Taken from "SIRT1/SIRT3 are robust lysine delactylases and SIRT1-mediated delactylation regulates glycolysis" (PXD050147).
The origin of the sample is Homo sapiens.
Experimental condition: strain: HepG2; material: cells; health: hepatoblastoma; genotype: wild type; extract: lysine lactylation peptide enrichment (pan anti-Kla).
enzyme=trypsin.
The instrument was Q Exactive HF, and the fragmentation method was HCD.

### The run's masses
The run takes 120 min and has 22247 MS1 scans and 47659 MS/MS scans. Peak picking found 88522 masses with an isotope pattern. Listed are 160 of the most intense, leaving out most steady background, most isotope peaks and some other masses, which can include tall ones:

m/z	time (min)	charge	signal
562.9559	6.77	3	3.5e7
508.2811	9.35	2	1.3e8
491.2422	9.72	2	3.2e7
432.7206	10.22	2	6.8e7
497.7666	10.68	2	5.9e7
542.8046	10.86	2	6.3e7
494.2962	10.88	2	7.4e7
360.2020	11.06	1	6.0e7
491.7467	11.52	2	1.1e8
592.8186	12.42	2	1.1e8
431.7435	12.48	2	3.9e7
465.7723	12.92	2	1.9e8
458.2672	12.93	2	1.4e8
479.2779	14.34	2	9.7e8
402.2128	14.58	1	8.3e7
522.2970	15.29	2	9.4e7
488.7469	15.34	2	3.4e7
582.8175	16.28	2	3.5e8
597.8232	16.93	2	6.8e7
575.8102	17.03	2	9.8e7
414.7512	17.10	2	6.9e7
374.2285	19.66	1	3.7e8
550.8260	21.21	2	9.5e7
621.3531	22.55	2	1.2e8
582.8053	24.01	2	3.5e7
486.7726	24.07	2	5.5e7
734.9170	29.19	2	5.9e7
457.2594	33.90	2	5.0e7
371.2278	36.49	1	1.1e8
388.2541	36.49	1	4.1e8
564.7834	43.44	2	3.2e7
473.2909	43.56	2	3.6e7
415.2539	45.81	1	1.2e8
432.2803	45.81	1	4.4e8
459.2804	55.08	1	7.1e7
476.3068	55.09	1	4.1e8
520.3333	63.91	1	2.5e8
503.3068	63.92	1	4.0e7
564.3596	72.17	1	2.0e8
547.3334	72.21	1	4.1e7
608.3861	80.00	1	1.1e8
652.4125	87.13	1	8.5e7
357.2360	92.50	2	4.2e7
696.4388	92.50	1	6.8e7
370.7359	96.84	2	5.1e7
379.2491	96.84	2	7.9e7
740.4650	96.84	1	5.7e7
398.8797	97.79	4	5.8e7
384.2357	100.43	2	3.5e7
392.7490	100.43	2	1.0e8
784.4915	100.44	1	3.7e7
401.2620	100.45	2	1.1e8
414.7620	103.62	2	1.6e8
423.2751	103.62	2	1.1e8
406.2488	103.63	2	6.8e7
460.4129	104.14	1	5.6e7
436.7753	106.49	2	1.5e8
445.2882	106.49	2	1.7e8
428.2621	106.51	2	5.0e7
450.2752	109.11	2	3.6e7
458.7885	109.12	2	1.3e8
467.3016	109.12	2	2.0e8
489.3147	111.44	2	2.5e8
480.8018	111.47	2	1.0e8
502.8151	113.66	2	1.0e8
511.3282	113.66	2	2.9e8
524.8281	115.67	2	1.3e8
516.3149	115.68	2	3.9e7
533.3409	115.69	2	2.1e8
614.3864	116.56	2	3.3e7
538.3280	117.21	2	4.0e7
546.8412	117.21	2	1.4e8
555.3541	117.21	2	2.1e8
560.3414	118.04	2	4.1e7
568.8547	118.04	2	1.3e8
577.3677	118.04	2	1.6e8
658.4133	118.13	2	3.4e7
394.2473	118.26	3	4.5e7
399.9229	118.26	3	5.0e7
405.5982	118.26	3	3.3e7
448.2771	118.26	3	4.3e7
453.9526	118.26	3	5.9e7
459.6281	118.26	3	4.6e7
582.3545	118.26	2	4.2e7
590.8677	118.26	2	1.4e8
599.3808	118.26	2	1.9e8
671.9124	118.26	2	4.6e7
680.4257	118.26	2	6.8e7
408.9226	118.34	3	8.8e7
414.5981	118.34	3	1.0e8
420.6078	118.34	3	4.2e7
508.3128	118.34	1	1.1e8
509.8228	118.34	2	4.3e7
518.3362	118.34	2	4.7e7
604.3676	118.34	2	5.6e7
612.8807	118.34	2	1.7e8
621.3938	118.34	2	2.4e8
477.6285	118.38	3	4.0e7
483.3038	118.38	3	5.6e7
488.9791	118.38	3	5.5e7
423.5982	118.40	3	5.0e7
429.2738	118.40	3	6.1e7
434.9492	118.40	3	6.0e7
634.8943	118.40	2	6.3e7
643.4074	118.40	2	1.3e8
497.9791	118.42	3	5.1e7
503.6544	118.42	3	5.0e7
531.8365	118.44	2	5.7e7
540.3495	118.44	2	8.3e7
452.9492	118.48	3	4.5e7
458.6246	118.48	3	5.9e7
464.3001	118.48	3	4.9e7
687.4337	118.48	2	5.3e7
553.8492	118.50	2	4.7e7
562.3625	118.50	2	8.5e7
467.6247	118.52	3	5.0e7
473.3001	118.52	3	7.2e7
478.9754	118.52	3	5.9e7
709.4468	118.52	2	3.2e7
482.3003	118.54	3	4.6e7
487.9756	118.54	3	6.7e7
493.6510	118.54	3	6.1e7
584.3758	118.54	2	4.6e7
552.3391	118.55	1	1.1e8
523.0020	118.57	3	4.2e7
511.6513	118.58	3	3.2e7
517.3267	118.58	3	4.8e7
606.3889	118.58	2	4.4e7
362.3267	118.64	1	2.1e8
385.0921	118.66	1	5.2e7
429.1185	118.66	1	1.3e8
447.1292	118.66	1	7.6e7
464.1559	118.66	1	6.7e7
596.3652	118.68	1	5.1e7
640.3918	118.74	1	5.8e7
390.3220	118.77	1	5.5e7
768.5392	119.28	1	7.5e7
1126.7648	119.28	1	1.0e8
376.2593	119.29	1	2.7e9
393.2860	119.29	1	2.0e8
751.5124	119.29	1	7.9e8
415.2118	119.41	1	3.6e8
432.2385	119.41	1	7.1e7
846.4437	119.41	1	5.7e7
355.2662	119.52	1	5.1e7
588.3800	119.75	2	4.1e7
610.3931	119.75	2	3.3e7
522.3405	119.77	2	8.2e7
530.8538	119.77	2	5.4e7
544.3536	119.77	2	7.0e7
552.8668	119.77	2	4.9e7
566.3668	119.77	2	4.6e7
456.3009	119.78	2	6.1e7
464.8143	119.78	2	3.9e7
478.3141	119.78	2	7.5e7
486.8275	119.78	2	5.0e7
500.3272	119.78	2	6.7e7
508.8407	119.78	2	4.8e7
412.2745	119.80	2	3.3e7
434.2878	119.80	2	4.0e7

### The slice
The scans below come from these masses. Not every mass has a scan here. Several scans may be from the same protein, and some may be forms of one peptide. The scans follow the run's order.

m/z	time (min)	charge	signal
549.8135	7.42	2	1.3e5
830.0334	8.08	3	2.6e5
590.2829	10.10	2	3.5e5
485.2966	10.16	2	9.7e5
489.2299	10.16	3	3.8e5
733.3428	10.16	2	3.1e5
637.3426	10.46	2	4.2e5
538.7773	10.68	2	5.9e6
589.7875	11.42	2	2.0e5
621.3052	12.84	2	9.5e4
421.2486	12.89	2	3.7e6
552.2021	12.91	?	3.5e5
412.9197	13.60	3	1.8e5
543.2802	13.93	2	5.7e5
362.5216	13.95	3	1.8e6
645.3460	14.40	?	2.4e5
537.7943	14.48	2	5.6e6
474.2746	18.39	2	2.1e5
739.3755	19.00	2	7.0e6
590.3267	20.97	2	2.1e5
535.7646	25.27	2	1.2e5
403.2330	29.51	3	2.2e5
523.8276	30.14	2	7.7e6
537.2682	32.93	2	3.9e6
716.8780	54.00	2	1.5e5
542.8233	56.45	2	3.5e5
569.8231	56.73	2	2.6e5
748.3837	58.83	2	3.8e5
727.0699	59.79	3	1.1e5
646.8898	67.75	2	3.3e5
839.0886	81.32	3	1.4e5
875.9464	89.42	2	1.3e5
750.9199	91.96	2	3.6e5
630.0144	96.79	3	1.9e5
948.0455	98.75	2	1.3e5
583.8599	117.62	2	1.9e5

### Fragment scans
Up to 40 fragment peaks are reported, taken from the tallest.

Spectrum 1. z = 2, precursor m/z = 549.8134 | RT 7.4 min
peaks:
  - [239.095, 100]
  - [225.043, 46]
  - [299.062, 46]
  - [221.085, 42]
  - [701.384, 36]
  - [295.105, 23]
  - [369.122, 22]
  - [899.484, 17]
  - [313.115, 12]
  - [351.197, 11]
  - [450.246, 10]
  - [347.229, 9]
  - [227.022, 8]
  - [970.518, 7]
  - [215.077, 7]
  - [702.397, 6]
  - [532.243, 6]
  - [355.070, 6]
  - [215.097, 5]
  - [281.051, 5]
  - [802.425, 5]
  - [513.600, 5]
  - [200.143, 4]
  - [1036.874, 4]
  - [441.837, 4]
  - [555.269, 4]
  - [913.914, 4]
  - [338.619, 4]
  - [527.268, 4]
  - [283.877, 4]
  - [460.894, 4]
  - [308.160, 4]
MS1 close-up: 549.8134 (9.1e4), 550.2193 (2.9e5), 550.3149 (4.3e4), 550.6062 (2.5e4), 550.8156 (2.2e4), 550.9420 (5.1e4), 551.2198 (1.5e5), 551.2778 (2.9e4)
Top candidate: KAPTPQEK[Lactyl]K
How sure: likely
Alternative assignments: KAPTPQEKK[Lactyl] (unlikely)
The fragments leave the site open.
Explained peaks, taking the likeliest candidate:
347.229 → y2
701.384 → y5
351.197 → y5++
802.425 → y6
899.484 → y7
450.246 → y7++
970.518 → y8

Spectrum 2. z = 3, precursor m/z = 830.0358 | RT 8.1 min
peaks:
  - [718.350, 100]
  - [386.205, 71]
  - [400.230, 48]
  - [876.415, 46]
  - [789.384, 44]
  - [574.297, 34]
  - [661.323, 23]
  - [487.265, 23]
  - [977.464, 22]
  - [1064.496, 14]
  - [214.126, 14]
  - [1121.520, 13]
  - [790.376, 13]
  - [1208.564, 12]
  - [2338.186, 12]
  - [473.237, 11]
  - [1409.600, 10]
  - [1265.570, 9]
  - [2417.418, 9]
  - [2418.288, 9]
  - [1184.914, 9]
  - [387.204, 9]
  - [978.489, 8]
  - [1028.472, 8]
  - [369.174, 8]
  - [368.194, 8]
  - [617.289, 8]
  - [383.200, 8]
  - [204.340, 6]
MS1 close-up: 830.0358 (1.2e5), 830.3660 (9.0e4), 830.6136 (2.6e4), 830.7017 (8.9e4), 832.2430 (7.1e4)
Top candidate: NAK[Lactyl]SSGNSSSSGSGSGSTSAGSSSPGAR
How sure: probable
Explained peaks:
400.230 → y4
487.265 → y5
574.297 → y6
661.323 → y7
718.350 → y8
789.384 → y9
876.415 → y10
977.464 → y11
1064.496 → y12
1121.520 → y13
1208.564 → y14
1265.570 → y15
386.205 → b3
473.237 → b4
617.289 → b6
383.200 → y4-NH3
368.194 → b3-H2O
369.174 → b3-NH3

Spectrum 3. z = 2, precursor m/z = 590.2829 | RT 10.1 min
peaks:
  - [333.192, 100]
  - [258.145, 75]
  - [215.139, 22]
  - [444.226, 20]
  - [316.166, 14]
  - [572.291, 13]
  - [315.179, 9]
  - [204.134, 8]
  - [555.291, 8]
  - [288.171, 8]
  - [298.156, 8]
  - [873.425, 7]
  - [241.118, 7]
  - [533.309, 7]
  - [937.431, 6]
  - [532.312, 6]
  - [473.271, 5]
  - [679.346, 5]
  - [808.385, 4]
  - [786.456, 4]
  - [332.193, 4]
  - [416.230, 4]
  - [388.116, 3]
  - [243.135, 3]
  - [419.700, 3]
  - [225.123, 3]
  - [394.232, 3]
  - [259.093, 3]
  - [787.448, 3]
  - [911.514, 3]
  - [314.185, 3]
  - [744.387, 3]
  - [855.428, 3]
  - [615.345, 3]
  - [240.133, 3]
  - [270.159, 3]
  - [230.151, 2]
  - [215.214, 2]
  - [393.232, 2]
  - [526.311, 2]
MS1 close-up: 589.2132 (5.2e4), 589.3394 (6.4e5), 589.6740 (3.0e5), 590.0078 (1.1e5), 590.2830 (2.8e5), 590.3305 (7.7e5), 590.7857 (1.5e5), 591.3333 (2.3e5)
Top candidate: EIEEM[Oxidation]K[Lactyl]QGK
How sure: likely
Explained peaks:
204.134 → y2
332.193 → y3
532.312 → y4
679.346 → y5
808.385 → y6
937.431 → y7
243.135 → b2
314.185 → y3-H2O
258.145 → y4-NH3++
615.345 → y5-CH4SO
744.387 → y6-CH4SO
225.123 → b2-H2O
215.139 → a2

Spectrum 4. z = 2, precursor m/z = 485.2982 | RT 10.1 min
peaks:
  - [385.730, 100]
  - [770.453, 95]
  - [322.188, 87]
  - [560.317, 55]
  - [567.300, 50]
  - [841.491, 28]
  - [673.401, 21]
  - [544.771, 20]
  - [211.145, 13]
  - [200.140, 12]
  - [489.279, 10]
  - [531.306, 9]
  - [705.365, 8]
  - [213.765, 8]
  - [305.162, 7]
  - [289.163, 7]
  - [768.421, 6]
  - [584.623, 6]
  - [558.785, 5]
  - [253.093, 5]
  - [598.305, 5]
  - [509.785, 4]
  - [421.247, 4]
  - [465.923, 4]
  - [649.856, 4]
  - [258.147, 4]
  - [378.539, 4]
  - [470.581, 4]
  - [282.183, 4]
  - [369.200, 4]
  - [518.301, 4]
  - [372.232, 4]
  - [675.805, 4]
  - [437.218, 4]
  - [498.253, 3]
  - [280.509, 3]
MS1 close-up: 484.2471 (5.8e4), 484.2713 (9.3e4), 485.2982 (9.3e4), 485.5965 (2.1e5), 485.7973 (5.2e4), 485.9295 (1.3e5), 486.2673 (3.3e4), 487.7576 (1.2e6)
Top candidate: KAPLAK[Lactyl]GGR
How sure: likely
Explained peaks:
289.163 → y3
489.279 → y4
560.317 → y5
673.401 → y6
770.453 → y7
385.730 → y7++
841.491 → y8
421.247 → y8++
200.140 → b2
211.145 → internal PL
258.147 → internal K[Lactyl]G
282.183 → internal APL

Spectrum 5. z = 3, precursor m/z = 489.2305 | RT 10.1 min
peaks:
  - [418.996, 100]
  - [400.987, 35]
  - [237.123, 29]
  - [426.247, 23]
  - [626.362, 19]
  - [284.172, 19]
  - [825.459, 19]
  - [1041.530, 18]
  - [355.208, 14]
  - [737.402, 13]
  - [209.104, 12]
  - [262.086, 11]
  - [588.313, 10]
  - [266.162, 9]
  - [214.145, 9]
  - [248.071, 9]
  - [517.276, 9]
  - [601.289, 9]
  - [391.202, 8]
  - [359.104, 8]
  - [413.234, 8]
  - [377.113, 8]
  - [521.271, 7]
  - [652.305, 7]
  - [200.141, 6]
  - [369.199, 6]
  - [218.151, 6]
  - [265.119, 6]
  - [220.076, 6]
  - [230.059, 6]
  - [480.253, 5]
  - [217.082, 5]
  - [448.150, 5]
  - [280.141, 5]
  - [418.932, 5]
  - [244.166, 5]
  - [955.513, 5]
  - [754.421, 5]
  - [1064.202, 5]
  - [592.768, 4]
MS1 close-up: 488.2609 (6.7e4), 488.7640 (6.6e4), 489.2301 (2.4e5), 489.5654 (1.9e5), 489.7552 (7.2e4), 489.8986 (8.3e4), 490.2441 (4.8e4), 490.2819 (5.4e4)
Top candidate: YTC[Carbamidomethyl]SEAQK[Lactyl]AAHK
How sure: probable
Explained peaks:
284.172 → y2
355.208 → y3
426.247 → y4
626.362 → y5
754.421 → y6
825.459 → y7
413.234 → y7++
1041.530 → y9
521.271 → y9++
601.289 → y10++
265.119 → b2
266.162 → y2-H2O
737.402 → y6-NH3
369.199 → y6-NH3++
592.768 → y10-NH3++
237.123 → a2
280.141 → internal AAH
359.104 → internal C[Carbamidomethyl]SE-H2O
377.113 → internal C[Carbamidomethyl]SE
448.150 → internal C[Carbamidomethyl]SEA

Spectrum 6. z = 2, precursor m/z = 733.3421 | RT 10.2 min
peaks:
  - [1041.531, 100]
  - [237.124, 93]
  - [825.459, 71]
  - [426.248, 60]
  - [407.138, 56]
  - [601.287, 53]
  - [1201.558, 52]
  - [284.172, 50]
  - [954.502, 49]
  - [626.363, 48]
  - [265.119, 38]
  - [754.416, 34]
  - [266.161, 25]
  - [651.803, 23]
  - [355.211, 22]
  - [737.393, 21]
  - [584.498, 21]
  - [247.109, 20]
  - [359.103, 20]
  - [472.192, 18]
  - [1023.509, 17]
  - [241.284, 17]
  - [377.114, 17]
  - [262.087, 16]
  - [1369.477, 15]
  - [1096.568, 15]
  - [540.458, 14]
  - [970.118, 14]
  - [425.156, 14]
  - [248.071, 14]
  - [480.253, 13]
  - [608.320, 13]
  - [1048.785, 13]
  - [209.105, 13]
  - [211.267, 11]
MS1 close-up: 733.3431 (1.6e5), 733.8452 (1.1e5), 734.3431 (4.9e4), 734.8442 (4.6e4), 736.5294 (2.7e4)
Same neutral mass as scan 5, in a different charge state and at about the same time. Shared peaks include that scan's y2, y3, y4, y5, y6, y7, y9 and y10++.
Top candidate: YTC[Carbamidomethyl]SEAQK[Lactyl]AAHK
How sure: probable
Explained peaks:
284.172 → y2
355.211 → y3
426.248 → y4
626.363 → y5
754.416 → y6
825.459 → y7
954.502 → y8
1041.531 → y9
1201.558 → y10
601.287 → y10++
651.803 → y11++
265.119 → b2
425.156 → b3
266.161 → y2-H2O
737.393 → y6-NH3
1023.509 → y9-H2O
247.109 → b2-H2O
407.138 → b3-H2O
237.124 → a2
209.105 → internal AH
248.071 → internal C[Carbamidomethyl]S
262.087 → internal TC[Carbamidomethyl]
359.103 → internal C[Carbamidomethyl]SE-H2O
377.114 → internal C[Carbamidomethyl]SE

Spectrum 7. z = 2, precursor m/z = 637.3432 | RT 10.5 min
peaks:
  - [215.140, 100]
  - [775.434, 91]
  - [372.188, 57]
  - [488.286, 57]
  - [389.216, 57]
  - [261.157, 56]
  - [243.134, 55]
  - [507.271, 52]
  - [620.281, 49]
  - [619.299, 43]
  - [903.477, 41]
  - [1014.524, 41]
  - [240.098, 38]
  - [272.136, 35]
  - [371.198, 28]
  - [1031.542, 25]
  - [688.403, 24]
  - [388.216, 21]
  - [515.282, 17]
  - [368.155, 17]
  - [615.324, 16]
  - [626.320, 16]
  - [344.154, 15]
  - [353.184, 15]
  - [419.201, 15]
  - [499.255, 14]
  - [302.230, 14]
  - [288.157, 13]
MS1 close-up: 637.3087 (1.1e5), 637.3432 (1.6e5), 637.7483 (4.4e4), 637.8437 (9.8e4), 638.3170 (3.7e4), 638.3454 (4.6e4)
Top candidate: LEQQSK[Lactyl]VQNK
How sure: probable
Explained peaks:
261.157 → y2
389.216 → y3
488.286 → y4
688.403 → y5
775.434 → y6
388.216 → y6++
903.477 → y7
1031.542 → y8
243.134 → b2
371.198 → b3
499.255 → b4
507.271 → b8++
372.188 → y3-NH3
1014.524 → y8-NH3
353.184 → b3-H2O
215.140 → a2
288.157 → internal SK[Lactyl]
515.282 → internal QSK[Lactyl]V

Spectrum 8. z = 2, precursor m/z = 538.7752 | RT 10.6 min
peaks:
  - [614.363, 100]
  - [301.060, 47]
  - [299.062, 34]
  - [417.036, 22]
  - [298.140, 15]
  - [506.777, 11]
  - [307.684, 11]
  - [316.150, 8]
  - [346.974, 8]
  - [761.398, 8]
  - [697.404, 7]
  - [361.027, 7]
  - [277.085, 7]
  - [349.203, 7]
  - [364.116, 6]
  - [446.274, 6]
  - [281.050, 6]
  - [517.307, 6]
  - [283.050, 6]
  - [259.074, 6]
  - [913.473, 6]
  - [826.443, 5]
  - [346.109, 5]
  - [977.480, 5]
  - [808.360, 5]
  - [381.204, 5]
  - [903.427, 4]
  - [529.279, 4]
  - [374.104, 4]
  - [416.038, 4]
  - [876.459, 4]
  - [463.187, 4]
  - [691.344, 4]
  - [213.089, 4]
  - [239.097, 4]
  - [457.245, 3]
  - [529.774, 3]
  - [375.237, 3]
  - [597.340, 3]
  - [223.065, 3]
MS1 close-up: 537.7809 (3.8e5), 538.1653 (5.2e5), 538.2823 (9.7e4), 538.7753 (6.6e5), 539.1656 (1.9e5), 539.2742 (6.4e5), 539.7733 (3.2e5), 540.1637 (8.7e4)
Top candidate: VSEM[Oxidation]PAAK[Lactyl]R
How sure: probable
Explained peaks:
375.237 → y2
446.274 → y3
517.307 → y4
614.363 → y5
307.684 → y5++
761.398 → y6
381.204 → y6++
977.480 → y8
316.150 → b3
463.187 → b4
597.340 → y5-NH3
697.404 → y6-CH4SO
349.203 → y6-CH4SO++
826.443 → y7-CH4SO
913.473 → y8-CH4SO
298.140 → b3-H2O
506.777 → precursor-CH4SO++
529.774 → precursor-H2O++
259.074 → internal EM[Oxidation]-H2O
277.085 → internal EM[Oxidation]
346.109 → internal SEM[Oxidation]-H2O
364.116 → internal SEM[Oxidation]

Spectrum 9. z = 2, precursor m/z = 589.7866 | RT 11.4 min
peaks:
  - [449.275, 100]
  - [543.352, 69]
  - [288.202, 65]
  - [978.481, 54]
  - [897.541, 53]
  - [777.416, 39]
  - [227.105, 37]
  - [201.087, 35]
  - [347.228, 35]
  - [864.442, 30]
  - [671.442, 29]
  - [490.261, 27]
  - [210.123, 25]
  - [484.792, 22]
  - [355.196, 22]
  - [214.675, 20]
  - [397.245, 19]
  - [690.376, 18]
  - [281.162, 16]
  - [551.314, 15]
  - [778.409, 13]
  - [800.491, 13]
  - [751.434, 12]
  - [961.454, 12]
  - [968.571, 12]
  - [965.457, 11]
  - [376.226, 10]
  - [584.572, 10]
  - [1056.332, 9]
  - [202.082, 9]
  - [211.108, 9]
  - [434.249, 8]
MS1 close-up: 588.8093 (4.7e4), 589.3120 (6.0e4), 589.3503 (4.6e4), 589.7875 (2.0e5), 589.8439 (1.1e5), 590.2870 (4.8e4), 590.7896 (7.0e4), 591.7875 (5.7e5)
Top candidate: AENSSK[Lactyl]SDLR
How sure: likely
Explained peaks:
288.202 → y2
490.261 → y4
690.376 → y5
777.416 → y6
864.442 → y7
978.481 → y8
201.087 → b2
961.454 → y8-NH3

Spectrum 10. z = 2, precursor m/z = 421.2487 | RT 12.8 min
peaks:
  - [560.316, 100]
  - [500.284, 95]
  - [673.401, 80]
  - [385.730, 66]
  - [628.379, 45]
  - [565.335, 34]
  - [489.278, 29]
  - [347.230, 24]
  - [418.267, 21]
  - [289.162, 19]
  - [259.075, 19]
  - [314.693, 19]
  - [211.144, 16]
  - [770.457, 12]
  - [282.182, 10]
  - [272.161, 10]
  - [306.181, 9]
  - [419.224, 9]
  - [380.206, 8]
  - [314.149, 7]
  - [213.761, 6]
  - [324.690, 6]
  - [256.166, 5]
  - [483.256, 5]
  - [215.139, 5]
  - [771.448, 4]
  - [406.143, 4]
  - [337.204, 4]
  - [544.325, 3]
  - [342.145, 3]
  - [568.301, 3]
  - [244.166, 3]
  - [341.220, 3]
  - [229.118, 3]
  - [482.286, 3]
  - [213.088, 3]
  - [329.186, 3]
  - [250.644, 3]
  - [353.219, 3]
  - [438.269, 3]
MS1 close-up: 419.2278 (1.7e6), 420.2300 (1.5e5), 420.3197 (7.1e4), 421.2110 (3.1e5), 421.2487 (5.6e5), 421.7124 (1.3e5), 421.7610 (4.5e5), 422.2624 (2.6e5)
Top candidate: APLAK[Lactyl]GGR
How sure: likely
Explained peaks:
289.162 → y3
489.278 → y4
560.316 → y5
673.401 → y6
337.204 → y6++
770.457 → y7
385.730 → y7++
282.182 → b3
353.219 → b4
211.144 → internal PL
244.166 → internal AK[Lactyl]-CO
272.161 → internal AK[Lactyl]

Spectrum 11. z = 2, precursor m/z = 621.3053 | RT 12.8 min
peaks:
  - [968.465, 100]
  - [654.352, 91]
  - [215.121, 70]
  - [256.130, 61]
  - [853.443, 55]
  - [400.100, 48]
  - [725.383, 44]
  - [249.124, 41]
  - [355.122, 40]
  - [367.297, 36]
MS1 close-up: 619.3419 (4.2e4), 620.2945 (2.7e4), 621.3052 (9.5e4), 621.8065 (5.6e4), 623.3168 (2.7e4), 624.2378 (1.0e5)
Top candidate: SSVDQAGK[Lactyl]YSK
How sure: unlikely
Explained peaks:
654.352 → y5
725.383 → y6
853.443 → y7
968.465 → y8
256.130 → b3-H2O

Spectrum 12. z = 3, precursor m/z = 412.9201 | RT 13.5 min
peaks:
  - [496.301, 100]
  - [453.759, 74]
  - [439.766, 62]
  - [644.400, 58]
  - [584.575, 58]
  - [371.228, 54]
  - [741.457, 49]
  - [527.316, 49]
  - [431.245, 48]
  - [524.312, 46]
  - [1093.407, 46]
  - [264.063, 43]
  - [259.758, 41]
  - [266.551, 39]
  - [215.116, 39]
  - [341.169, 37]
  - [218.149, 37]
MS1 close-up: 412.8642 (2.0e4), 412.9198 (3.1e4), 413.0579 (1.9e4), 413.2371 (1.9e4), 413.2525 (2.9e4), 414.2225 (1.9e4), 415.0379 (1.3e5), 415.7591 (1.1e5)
Top candidate: RPNKPAELIAK
How sure: probable
Explained peaks:
218.149 → y2
644.400 → y6
741.457 → y7
371.228 → y7++
496.301 → b4
453.759 → b8++

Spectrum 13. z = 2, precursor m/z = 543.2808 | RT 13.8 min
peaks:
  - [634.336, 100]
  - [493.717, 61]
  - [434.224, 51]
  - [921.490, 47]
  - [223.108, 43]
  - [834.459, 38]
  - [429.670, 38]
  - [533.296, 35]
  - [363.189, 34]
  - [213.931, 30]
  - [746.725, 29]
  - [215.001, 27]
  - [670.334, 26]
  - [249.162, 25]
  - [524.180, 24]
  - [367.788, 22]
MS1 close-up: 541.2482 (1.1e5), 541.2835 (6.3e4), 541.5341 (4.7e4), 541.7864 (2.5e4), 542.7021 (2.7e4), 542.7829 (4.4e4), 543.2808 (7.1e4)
Top candidate: YSK[Lactyl]TVASEK via the M+1 peak
How sure: probable
Explained peaks:
363.189 → y3
434.224 → y4
533.296 → y5
634.336 → y6
834.459 → y7
921.490 → y8
223.108 → a2

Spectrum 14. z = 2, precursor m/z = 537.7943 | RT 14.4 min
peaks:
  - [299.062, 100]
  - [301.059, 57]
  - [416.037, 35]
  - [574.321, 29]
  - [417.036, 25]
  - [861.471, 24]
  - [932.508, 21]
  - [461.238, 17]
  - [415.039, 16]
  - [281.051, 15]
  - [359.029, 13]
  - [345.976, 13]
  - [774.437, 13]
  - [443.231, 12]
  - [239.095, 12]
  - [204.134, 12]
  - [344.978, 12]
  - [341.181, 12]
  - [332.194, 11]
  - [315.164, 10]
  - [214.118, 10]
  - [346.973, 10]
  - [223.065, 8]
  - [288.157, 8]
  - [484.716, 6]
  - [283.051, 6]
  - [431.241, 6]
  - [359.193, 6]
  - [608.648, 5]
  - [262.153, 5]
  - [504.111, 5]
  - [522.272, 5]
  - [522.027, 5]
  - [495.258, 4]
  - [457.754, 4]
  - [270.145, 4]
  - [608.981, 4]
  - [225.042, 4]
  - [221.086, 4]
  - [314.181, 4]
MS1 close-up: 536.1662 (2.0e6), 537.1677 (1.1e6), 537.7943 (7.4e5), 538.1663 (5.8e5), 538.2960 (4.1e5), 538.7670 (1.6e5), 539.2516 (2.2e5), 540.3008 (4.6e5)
Top candidate: AAASK[Lactyl]LEQGK
How sure: probable
Explained peaks:
204.134 → y2
332.194 → y3
461.238 → y4
574.321 → y5
774.437 → y6
861.471 → y7
431.241 → y7++
932.508 → y8
214.118 → b3
314.181 → y3-H2O
315.164 → y3-NH3
457.754 → y8-H2O++
341.181 → internal ASK[Lactyl]-H2O
359.193 → internal ASK[Lactyl]

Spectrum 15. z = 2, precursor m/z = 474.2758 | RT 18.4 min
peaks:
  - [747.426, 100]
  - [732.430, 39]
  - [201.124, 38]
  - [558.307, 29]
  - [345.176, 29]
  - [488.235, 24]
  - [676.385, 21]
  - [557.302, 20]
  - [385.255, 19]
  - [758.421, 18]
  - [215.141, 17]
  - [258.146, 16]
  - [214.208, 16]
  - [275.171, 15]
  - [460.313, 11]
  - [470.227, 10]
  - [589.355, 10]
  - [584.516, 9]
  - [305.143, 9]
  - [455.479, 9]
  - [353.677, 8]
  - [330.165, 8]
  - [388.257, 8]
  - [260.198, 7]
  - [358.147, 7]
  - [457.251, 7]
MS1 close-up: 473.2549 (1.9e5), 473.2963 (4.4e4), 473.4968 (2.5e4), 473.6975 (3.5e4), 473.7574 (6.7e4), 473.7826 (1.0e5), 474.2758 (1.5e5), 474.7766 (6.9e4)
Top candidate: TVASEK[Lactyl]LK
How sure: likely
Explained peaks:
260.198 → y2
460.313 → y3
589.355 → y4
676.385 → y5
747.426 → y6
201.124 → b2
488.235 → b5
470.227 → b5-H2O
258.146 → internal VAS
330.165 → internal EK[Lactyl]

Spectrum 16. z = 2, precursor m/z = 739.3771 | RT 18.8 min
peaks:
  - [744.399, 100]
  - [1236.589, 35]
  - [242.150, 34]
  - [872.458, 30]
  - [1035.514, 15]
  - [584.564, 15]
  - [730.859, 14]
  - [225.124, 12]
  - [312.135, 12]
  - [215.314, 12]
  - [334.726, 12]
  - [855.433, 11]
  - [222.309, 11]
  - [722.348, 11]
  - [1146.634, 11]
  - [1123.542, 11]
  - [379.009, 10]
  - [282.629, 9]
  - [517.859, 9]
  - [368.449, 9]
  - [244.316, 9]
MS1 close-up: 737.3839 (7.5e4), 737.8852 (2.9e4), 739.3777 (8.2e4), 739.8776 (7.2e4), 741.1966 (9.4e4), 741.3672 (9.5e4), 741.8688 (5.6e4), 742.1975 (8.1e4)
Top candidate: LQNSYQPTNK[Lactyl]GR
How sure: unlikely
Explained peaks:
744.399 → y6
872.458 → y7
1035.514 → y8
1236.589 → y10
242.150 → b2
855.433 → y7-NH3
225.124 → b2-NH3
730.859 → precursor-NH3++

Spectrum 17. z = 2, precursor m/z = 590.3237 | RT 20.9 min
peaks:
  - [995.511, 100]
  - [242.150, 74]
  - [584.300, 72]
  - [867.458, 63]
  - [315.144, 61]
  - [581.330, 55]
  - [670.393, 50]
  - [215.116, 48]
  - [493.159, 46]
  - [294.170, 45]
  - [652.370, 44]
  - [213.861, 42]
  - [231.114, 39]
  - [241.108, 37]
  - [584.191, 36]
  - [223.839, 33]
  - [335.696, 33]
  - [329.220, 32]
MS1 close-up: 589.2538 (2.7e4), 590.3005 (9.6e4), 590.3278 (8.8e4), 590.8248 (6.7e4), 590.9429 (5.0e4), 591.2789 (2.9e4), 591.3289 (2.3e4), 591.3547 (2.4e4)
Top candidate: LAGASQAK[Lactyl]AYK
How sure: probable
Explained peaks:
581.330 → y4
652.370 → y5
867.458 → y7
995.511 → y9
242.150 → b3

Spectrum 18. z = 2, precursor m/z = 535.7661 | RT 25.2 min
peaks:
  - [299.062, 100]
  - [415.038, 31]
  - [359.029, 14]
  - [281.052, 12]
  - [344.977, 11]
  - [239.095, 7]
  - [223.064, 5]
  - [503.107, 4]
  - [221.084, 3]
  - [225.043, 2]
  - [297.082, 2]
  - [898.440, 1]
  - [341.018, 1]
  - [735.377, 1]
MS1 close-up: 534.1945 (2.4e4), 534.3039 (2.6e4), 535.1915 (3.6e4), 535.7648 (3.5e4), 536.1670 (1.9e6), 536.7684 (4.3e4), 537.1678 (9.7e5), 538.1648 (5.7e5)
Top candidate: ATYDK[Lactyl]LC[Carbamidomethyl]K
How sure: unlikely
Alternative assignments: ATYDKLC[Carbamidomethyl]K[Lactyl] (unlikely)
The fragments leave the site open.
Explained peaks, taking the likeliest candidate:
735.377 → y5
898.440 → y6

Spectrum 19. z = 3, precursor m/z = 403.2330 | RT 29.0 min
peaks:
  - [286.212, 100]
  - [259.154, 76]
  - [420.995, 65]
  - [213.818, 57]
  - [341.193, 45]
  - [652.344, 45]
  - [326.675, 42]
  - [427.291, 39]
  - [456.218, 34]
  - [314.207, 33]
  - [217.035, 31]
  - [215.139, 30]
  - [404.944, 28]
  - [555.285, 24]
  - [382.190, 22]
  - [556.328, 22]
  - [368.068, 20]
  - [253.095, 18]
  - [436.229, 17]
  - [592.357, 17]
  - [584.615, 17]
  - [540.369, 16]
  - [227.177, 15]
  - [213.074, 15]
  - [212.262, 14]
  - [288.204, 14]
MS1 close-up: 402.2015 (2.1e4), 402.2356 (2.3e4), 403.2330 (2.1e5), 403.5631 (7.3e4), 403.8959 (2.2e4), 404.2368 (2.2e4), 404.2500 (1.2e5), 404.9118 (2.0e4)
Top candidate: K[Lactyl]LLEPVDHGK
How sure: probable
Explained peaks:
341.193 → y3
456.218 → y4
555.285 → y5
652.344 → y6
326.675 → y6++
314.207 → b2
427.291 → b3
556.328 → b4
382.190 → y7-H2O++
286.212 → a2
227.177 → internal LL
253.095 → internal DH

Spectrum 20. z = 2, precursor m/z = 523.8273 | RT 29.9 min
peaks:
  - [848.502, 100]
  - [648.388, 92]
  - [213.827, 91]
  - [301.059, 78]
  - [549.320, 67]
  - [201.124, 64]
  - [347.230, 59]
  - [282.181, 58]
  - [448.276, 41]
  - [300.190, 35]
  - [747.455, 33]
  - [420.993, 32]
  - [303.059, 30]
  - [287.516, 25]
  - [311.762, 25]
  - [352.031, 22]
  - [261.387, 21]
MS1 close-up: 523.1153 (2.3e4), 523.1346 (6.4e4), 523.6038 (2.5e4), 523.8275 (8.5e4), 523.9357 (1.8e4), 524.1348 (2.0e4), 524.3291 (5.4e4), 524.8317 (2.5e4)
Top candidate: VVTVVTTK[Lactyl]K
How sure: possible
Alternative assignments: VVTVVTTKK[Lactyl] (unlikely)
The fragments leave the site open.
Explained peaks, taking the likeliest candidate:
347.230 → y2
448.276 → y3
549.320 → y4
648.388 → y5
747.455 → y6
848.502 → y7
300.190 → b3
282.181 → b3-H2O
201.124 → internal VT

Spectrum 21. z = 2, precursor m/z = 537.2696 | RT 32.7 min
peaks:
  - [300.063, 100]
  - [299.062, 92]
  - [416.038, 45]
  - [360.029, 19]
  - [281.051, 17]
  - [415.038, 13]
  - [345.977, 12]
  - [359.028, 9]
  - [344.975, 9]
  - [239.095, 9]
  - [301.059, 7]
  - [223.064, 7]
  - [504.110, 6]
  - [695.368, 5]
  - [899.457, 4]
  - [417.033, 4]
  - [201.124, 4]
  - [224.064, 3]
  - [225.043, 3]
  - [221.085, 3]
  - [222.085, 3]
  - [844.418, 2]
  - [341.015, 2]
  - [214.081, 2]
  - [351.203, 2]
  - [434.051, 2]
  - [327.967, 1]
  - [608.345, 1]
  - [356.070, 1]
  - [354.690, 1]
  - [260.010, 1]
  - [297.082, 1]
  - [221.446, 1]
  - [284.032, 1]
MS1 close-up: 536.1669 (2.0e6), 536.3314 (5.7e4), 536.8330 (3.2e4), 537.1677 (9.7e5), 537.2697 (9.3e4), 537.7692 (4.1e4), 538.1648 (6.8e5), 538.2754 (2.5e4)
Top candidate: SSGFSGK[Lactyl]GFK
How sure: unlikely
Explained peaks:
351.203 → y3
608.345 → y5
695.368 → y6
899.457 → y8
214.081 → b3-H2O

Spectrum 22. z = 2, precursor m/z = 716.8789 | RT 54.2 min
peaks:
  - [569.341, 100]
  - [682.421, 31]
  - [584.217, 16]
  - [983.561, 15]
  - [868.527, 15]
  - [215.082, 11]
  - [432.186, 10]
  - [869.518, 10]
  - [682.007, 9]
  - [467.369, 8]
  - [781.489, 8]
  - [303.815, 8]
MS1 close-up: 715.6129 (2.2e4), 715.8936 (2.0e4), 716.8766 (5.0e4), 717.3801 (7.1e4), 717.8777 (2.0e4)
Top candidate: FSNTDSVLPPK[Lactyl]R
How sure: possible
Explained peaks:
569.341 → y4
682.421 → y5
781.489 → y6
868.527 → y7
983.561 → y8
432.186 → b4-H2O

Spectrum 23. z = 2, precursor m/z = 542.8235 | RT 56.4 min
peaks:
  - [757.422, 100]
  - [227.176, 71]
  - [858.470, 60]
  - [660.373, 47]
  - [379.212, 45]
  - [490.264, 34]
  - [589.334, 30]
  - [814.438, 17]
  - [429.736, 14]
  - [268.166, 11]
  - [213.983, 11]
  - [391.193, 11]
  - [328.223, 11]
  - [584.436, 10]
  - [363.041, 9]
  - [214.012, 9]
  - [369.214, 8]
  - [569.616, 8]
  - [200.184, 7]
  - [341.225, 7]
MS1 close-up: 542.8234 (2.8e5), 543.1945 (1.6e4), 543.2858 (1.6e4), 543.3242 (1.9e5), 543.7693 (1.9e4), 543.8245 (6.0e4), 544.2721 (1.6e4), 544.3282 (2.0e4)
Top candidate: LITPAVVSER
How sure: confident
Explained peaks:
391.193 → y3
490.264 → y4
589.334 → y5
660.373 → y6
757.422 → y7
379.212 → y7++
858.470 → y8
429.736 → y8++
227.176 → b2
328.223 → b3
268.166 → internal PAV
369.214 → internal TPAV

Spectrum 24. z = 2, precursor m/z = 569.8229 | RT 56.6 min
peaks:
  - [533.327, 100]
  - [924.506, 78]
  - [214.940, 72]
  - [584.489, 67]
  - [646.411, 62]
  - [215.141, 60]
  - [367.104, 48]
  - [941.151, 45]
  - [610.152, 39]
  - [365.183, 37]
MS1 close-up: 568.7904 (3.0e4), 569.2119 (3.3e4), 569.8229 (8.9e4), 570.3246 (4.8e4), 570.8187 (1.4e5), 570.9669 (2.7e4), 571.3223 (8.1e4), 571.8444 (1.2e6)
Top candidate: LTDYISK[Lactyl]VK
How sure: unlikely
Explained peaks:
533.327 → y4
646.411 → y5
924.506 → y7
215.141 → b2

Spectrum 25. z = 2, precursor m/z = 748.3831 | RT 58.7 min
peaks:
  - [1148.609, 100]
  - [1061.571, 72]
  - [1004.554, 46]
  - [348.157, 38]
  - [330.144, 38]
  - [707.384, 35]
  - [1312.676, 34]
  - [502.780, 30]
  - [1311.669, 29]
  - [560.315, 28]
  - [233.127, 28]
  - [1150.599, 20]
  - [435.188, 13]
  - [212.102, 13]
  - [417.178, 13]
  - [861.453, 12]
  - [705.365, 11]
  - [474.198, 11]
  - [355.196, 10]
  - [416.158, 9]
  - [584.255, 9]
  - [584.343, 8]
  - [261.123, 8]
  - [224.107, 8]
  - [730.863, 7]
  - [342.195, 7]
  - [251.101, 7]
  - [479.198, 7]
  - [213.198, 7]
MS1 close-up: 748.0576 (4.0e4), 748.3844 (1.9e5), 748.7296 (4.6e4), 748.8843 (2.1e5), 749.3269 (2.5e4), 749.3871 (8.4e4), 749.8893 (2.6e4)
Top candidate: SPYSGPK[Lactyl]FNSAIR
How sure: probable
Explained peaks:
560.315 → y5
707.384 → y6
1004.554 → y8
502.780 → y8++
1061.571 → y9
1148.609 → y10
1311.669 → y11
348.157 → b3
435.188 → b4
330.144 → b3-H2O
417.178 → b4-H2O
474.198 → b5-H2O
233.127 → internal PY-CO
251.101 → internal YS
261.123 → internal PY
355.196 → internal GPK[Lactyl]
1312.676 → y11 iso1

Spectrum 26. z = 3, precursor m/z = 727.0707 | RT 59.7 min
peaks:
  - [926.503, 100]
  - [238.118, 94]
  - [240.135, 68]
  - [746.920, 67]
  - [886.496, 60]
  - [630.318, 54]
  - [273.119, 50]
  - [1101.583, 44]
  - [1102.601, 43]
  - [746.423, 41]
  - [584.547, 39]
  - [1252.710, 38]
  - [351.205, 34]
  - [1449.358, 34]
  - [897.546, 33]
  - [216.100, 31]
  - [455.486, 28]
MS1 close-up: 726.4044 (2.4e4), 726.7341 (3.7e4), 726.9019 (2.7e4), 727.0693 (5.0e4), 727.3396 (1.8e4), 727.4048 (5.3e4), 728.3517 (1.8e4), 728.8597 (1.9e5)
Top candidate: TNGLTK[Lactyl]PAALAAAPAKPGGAGGSK via the M+1 peak
How sure: possible
Explained peaks:
630.318 → y8
746.423 → y18++
216.100 → b2
273.119 → b3
926.503 → b9
1252.710 → b13
240.135 → internal PAA
746.920 → y18++ iso1

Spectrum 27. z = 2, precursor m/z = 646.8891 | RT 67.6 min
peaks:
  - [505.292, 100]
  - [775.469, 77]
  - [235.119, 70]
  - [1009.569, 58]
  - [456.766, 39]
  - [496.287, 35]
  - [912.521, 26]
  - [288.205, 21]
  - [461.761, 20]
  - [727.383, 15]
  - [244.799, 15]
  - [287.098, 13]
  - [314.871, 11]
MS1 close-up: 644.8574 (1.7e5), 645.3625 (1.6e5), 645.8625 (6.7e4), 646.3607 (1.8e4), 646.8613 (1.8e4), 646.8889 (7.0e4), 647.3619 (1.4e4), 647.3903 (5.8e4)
Top candidate: IGLPHSIK[Lactyl]LSR
How sure: unlikely
Explained peaks:
775.469 → y6
912.521 → y7
456.766 → y7++
1009.569 → y8
505.292 → y8++
496.287 → y8-H2O++
235.119 → internal PH

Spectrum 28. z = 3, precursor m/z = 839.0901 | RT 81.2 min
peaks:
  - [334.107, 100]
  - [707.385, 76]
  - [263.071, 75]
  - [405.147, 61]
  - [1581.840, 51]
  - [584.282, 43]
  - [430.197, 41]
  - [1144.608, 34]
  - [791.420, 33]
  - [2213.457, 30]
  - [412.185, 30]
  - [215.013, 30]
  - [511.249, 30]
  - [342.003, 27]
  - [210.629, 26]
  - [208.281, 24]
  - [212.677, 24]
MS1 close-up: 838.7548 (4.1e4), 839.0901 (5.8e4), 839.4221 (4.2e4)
Top candidate: DM[Oxidation]AAPGTSSVPAPTAGNAEK[Lactyl]LEIAK via the M+1 peak
How sure: unlikely
Alternative assignments: DM[Oxidation]AAPGTSSVPAPTAGNAEKLEIAK[Lactyl] via the M+1 peak (unlikely)
The fragments leave the site open.
Explained peaks, taking the likeliest candidate:
1144.608 → y10
707.385 → y13++
1581.840 → y15
791.420 → y15++
263.071 → b2
334.107 → b3
405.147 → b4
430.197 → internal PGTSS

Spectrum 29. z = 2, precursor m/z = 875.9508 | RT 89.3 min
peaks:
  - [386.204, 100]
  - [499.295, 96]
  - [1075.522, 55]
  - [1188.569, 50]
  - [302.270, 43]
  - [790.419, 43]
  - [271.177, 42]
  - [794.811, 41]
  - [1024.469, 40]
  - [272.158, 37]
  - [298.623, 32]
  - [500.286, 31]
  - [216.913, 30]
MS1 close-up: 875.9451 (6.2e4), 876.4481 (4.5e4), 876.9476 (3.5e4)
Top candidate: K[Lactyl]ANLLDSM[Oxidation]FGSPGGLR
How sure: possible
Explained peaks:
790.419 → y8
1024.469 → y10
272.158 → b2
386.204 → b3
499.295 → b4
271.177 → y2-NH3
1075.522 → y11-CH4SO

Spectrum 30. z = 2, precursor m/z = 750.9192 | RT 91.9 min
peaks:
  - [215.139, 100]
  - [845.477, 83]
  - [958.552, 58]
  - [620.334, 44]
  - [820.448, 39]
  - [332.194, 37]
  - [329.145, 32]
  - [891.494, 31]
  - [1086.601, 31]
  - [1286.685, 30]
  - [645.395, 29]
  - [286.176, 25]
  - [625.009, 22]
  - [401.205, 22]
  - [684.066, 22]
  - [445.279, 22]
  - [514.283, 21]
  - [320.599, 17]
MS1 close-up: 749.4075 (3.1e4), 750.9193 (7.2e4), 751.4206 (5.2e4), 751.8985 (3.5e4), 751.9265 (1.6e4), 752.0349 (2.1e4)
Top candidate: TIAEQLAEK[Lactyl]INAK
How sure: probable
Explained peaks:
332.194 → y3
445.279 → y4
645.395 → y5
845.477 → y7
958.552 → y8
1086.601 → y9
1286.685 → y11
215.139 → b2
286.176 → b3
329.145 → internal AEQ
401.205 → internal AEK[Lactyl]

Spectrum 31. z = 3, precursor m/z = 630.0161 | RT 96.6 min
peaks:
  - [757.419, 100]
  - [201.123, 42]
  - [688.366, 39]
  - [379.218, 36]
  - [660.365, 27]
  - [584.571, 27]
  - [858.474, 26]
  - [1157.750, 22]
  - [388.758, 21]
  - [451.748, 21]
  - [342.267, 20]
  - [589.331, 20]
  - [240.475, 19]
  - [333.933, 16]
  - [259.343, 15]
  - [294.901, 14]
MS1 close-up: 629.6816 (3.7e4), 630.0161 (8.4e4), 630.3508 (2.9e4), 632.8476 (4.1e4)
Top candidate: EVPNYK[Lactyl]LITPAVVSER via the M+1 peak
How sure: possible
Explained peaks:
589.331 → y5
660.365 → y6
757.419 → y7
379.218 → y7++
858.474 → y8
201.123 → a2
688.366 → internal PNYK[Lactyl]L

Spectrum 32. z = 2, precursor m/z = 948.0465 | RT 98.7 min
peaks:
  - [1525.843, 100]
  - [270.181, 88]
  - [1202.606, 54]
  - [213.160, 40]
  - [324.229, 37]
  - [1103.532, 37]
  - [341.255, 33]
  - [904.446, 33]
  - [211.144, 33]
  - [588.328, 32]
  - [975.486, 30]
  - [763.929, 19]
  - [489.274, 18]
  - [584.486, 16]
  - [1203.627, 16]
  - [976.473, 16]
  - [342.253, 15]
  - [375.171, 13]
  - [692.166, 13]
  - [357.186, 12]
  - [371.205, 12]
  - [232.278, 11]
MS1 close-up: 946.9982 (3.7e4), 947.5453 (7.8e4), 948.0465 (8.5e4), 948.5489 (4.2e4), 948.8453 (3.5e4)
Top candidate: VLGVPIIVQASQAEK[Lactyl]NR via the M+1 peak
How sure: probable
Explained peaks:
489.274 → y3
904.446 → y7
975.486 → y8
1103.532 → y9
1202.606 → y10
1525.843 → y13
213.160 → b2
270.181 → b3
211.144 → internal PI
324.229 → internal PII

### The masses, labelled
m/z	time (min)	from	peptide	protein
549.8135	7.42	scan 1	KAPTPQEK[Lactyl]K (site uncertain)	GTF2F1
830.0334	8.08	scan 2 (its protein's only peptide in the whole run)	NAK[Lactyl]SSGNSSSSGSGSGSTSAGSSSPGAR	ASPH (rests on one peptide)
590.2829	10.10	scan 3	EIEEM[Oxidation]K[Lactyl]QGK (uncertain)	DDX46, if the peptide is right
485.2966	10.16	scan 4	KAPLAK[Lactyl]GGR (uncertain)	GTF2F1, if the peptide is right
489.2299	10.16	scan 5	YTC[Carbamidomethyl]SEAQK[Lactyl]AAHK	TDP1
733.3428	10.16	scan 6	YTC[Carbamidomethyl]SEAQK[Lactyl]AAHK	TDP1
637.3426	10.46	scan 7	LEQQSK[Lactyl]VQNK	MPHOSPH10
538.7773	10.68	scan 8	VSEM[Oxidation]PAAK[Lactyl]R	GTF2F1
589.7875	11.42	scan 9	AENSSK[Lactyl]SDLR (uncertain)	MPHOSPH10, if the peptide is right
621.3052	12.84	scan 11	SSVDQAGK[Lactyl]YSK (only a guess)	MPHOSPH10, if the peptide is right
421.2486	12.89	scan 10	APLAK[Lactyl]GGR (uncertain)	GTF2F1, if the peptide is right
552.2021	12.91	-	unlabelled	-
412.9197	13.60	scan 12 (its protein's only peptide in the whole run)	RPNKPAELIAK	CUL4A (or a close relative) (rests on one peptide)
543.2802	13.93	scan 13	YSK[Lactyl]TVASEK via the M+1 peak	MPHOSPH10
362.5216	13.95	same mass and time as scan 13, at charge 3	YSK[Lactyl]TVASEK via the M+1 peak	MPHOSPH10
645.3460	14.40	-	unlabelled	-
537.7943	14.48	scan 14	AAASK[Lactyl]LEQGK	GTF2F1
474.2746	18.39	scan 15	TVASEK[Lactyl]LK (uncertain)	MPHOSPH10, if the peptide is right
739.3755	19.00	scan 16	LQNSYQPTNK[Lactyl]GR (only a guess)	DDX46, if the peptide is right
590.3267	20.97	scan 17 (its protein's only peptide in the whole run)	LAGASQAK[Lactyl]AYK	SH3D19 (rests on one peptide)
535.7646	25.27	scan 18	ATYDK[Lactyl]LC[Carbamidomethyl]K (only a guess)	RPS25, if the peptide is right
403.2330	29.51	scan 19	K[Lactyl]LLEPVDHGK	DDX46
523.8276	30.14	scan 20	VVTVVTTK[Lactyl]K (uncertain)	DDX46, if the peptide is right
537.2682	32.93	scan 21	SSGFSGK[Lactyl]GFK (only a guess)	DDX46, if the peptide is right
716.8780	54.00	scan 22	FSNTDSVLPPK[Lactyl]R (only a guess)	TDP1, if the peptide is right
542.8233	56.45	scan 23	LITPAVVSER	RPS25
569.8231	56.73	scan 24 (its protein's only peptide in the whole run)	LTDYISK[Lactyl]VK (only a guess)	ARL6IP5, if the peptide is right (rests on one peptide)
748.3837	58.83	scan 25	SPYSGPK[Lactyl]FNSAIR	RBM39
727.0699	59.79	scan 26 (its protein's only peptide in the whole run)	TNGLTK[Lactyl]PAALAAAPAKPGGAGGSK via the M+1 peak (only a guess)	CUL4A, if the peptide is right (rests on one peptide)
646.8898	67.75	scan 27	IGLPHSIK[Lactyl]LSR (only a guess)	RBM39, if the peptide is right
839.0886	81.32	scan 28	DM[Oxidation]AAPGTSSVPAPTAGNAEK[Lactyl]LEIAK via the M+1 peak (only a guess)	DDX46, if the peptide is right
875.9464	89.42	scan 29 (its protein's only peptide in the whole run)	K[Lactyl]ANLLDSM[Oxidation]FGSPGGLR (only a guess)	PATZ1, if the peptide is right (rests on one peptide)
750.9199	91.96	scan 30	TIAEQLAEK[Lactyl]INAK	DDX46
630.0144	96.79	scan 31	EVPNYK[Lactyl]LITPAVVSER via the M+1 peak (only a guess)	RPS25, if the peptide is right
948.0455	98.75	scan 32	VLGVPIIVQASQAEK[Lactyl]NR via the M+1 peak	RBM39
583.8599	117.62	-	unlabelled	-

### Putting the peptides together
- Scans 1, 8 and 14: 3 peptides of General transcription factor IIF subunit 1 (GTF2F1, P35269). These scans cover residues 328-336, 403-412 and 414-422 of its 517 residues. Scans 4 and 10 may belong here too.
- Scans 7 and 13: 2 peptides of U3 small nucleolar ribonucleoprotein protein MPP10 (MPHOSPH10, O00566). These scans cover residues 180-189 and 610-618 of its 681 residues. Scans 9, 11 and 15 may belong here too.
- Scans 19 and 30: 2 peptides of Probable ATP-dependent RNA helicase DDX46 (DDX46, Q7L014). These scans cover residues 316-325 and 895-907 of its 1031 residues. Scans 3, 16, 20, 21 and 28 may belong here too.
- Scans 25 and 32: 2 peptides of RNA-binding protein 39 (RBM39, Q14498). These scans cover residues 97-109 and 218-234 of its 530 residues. Scan 27 may belong here too.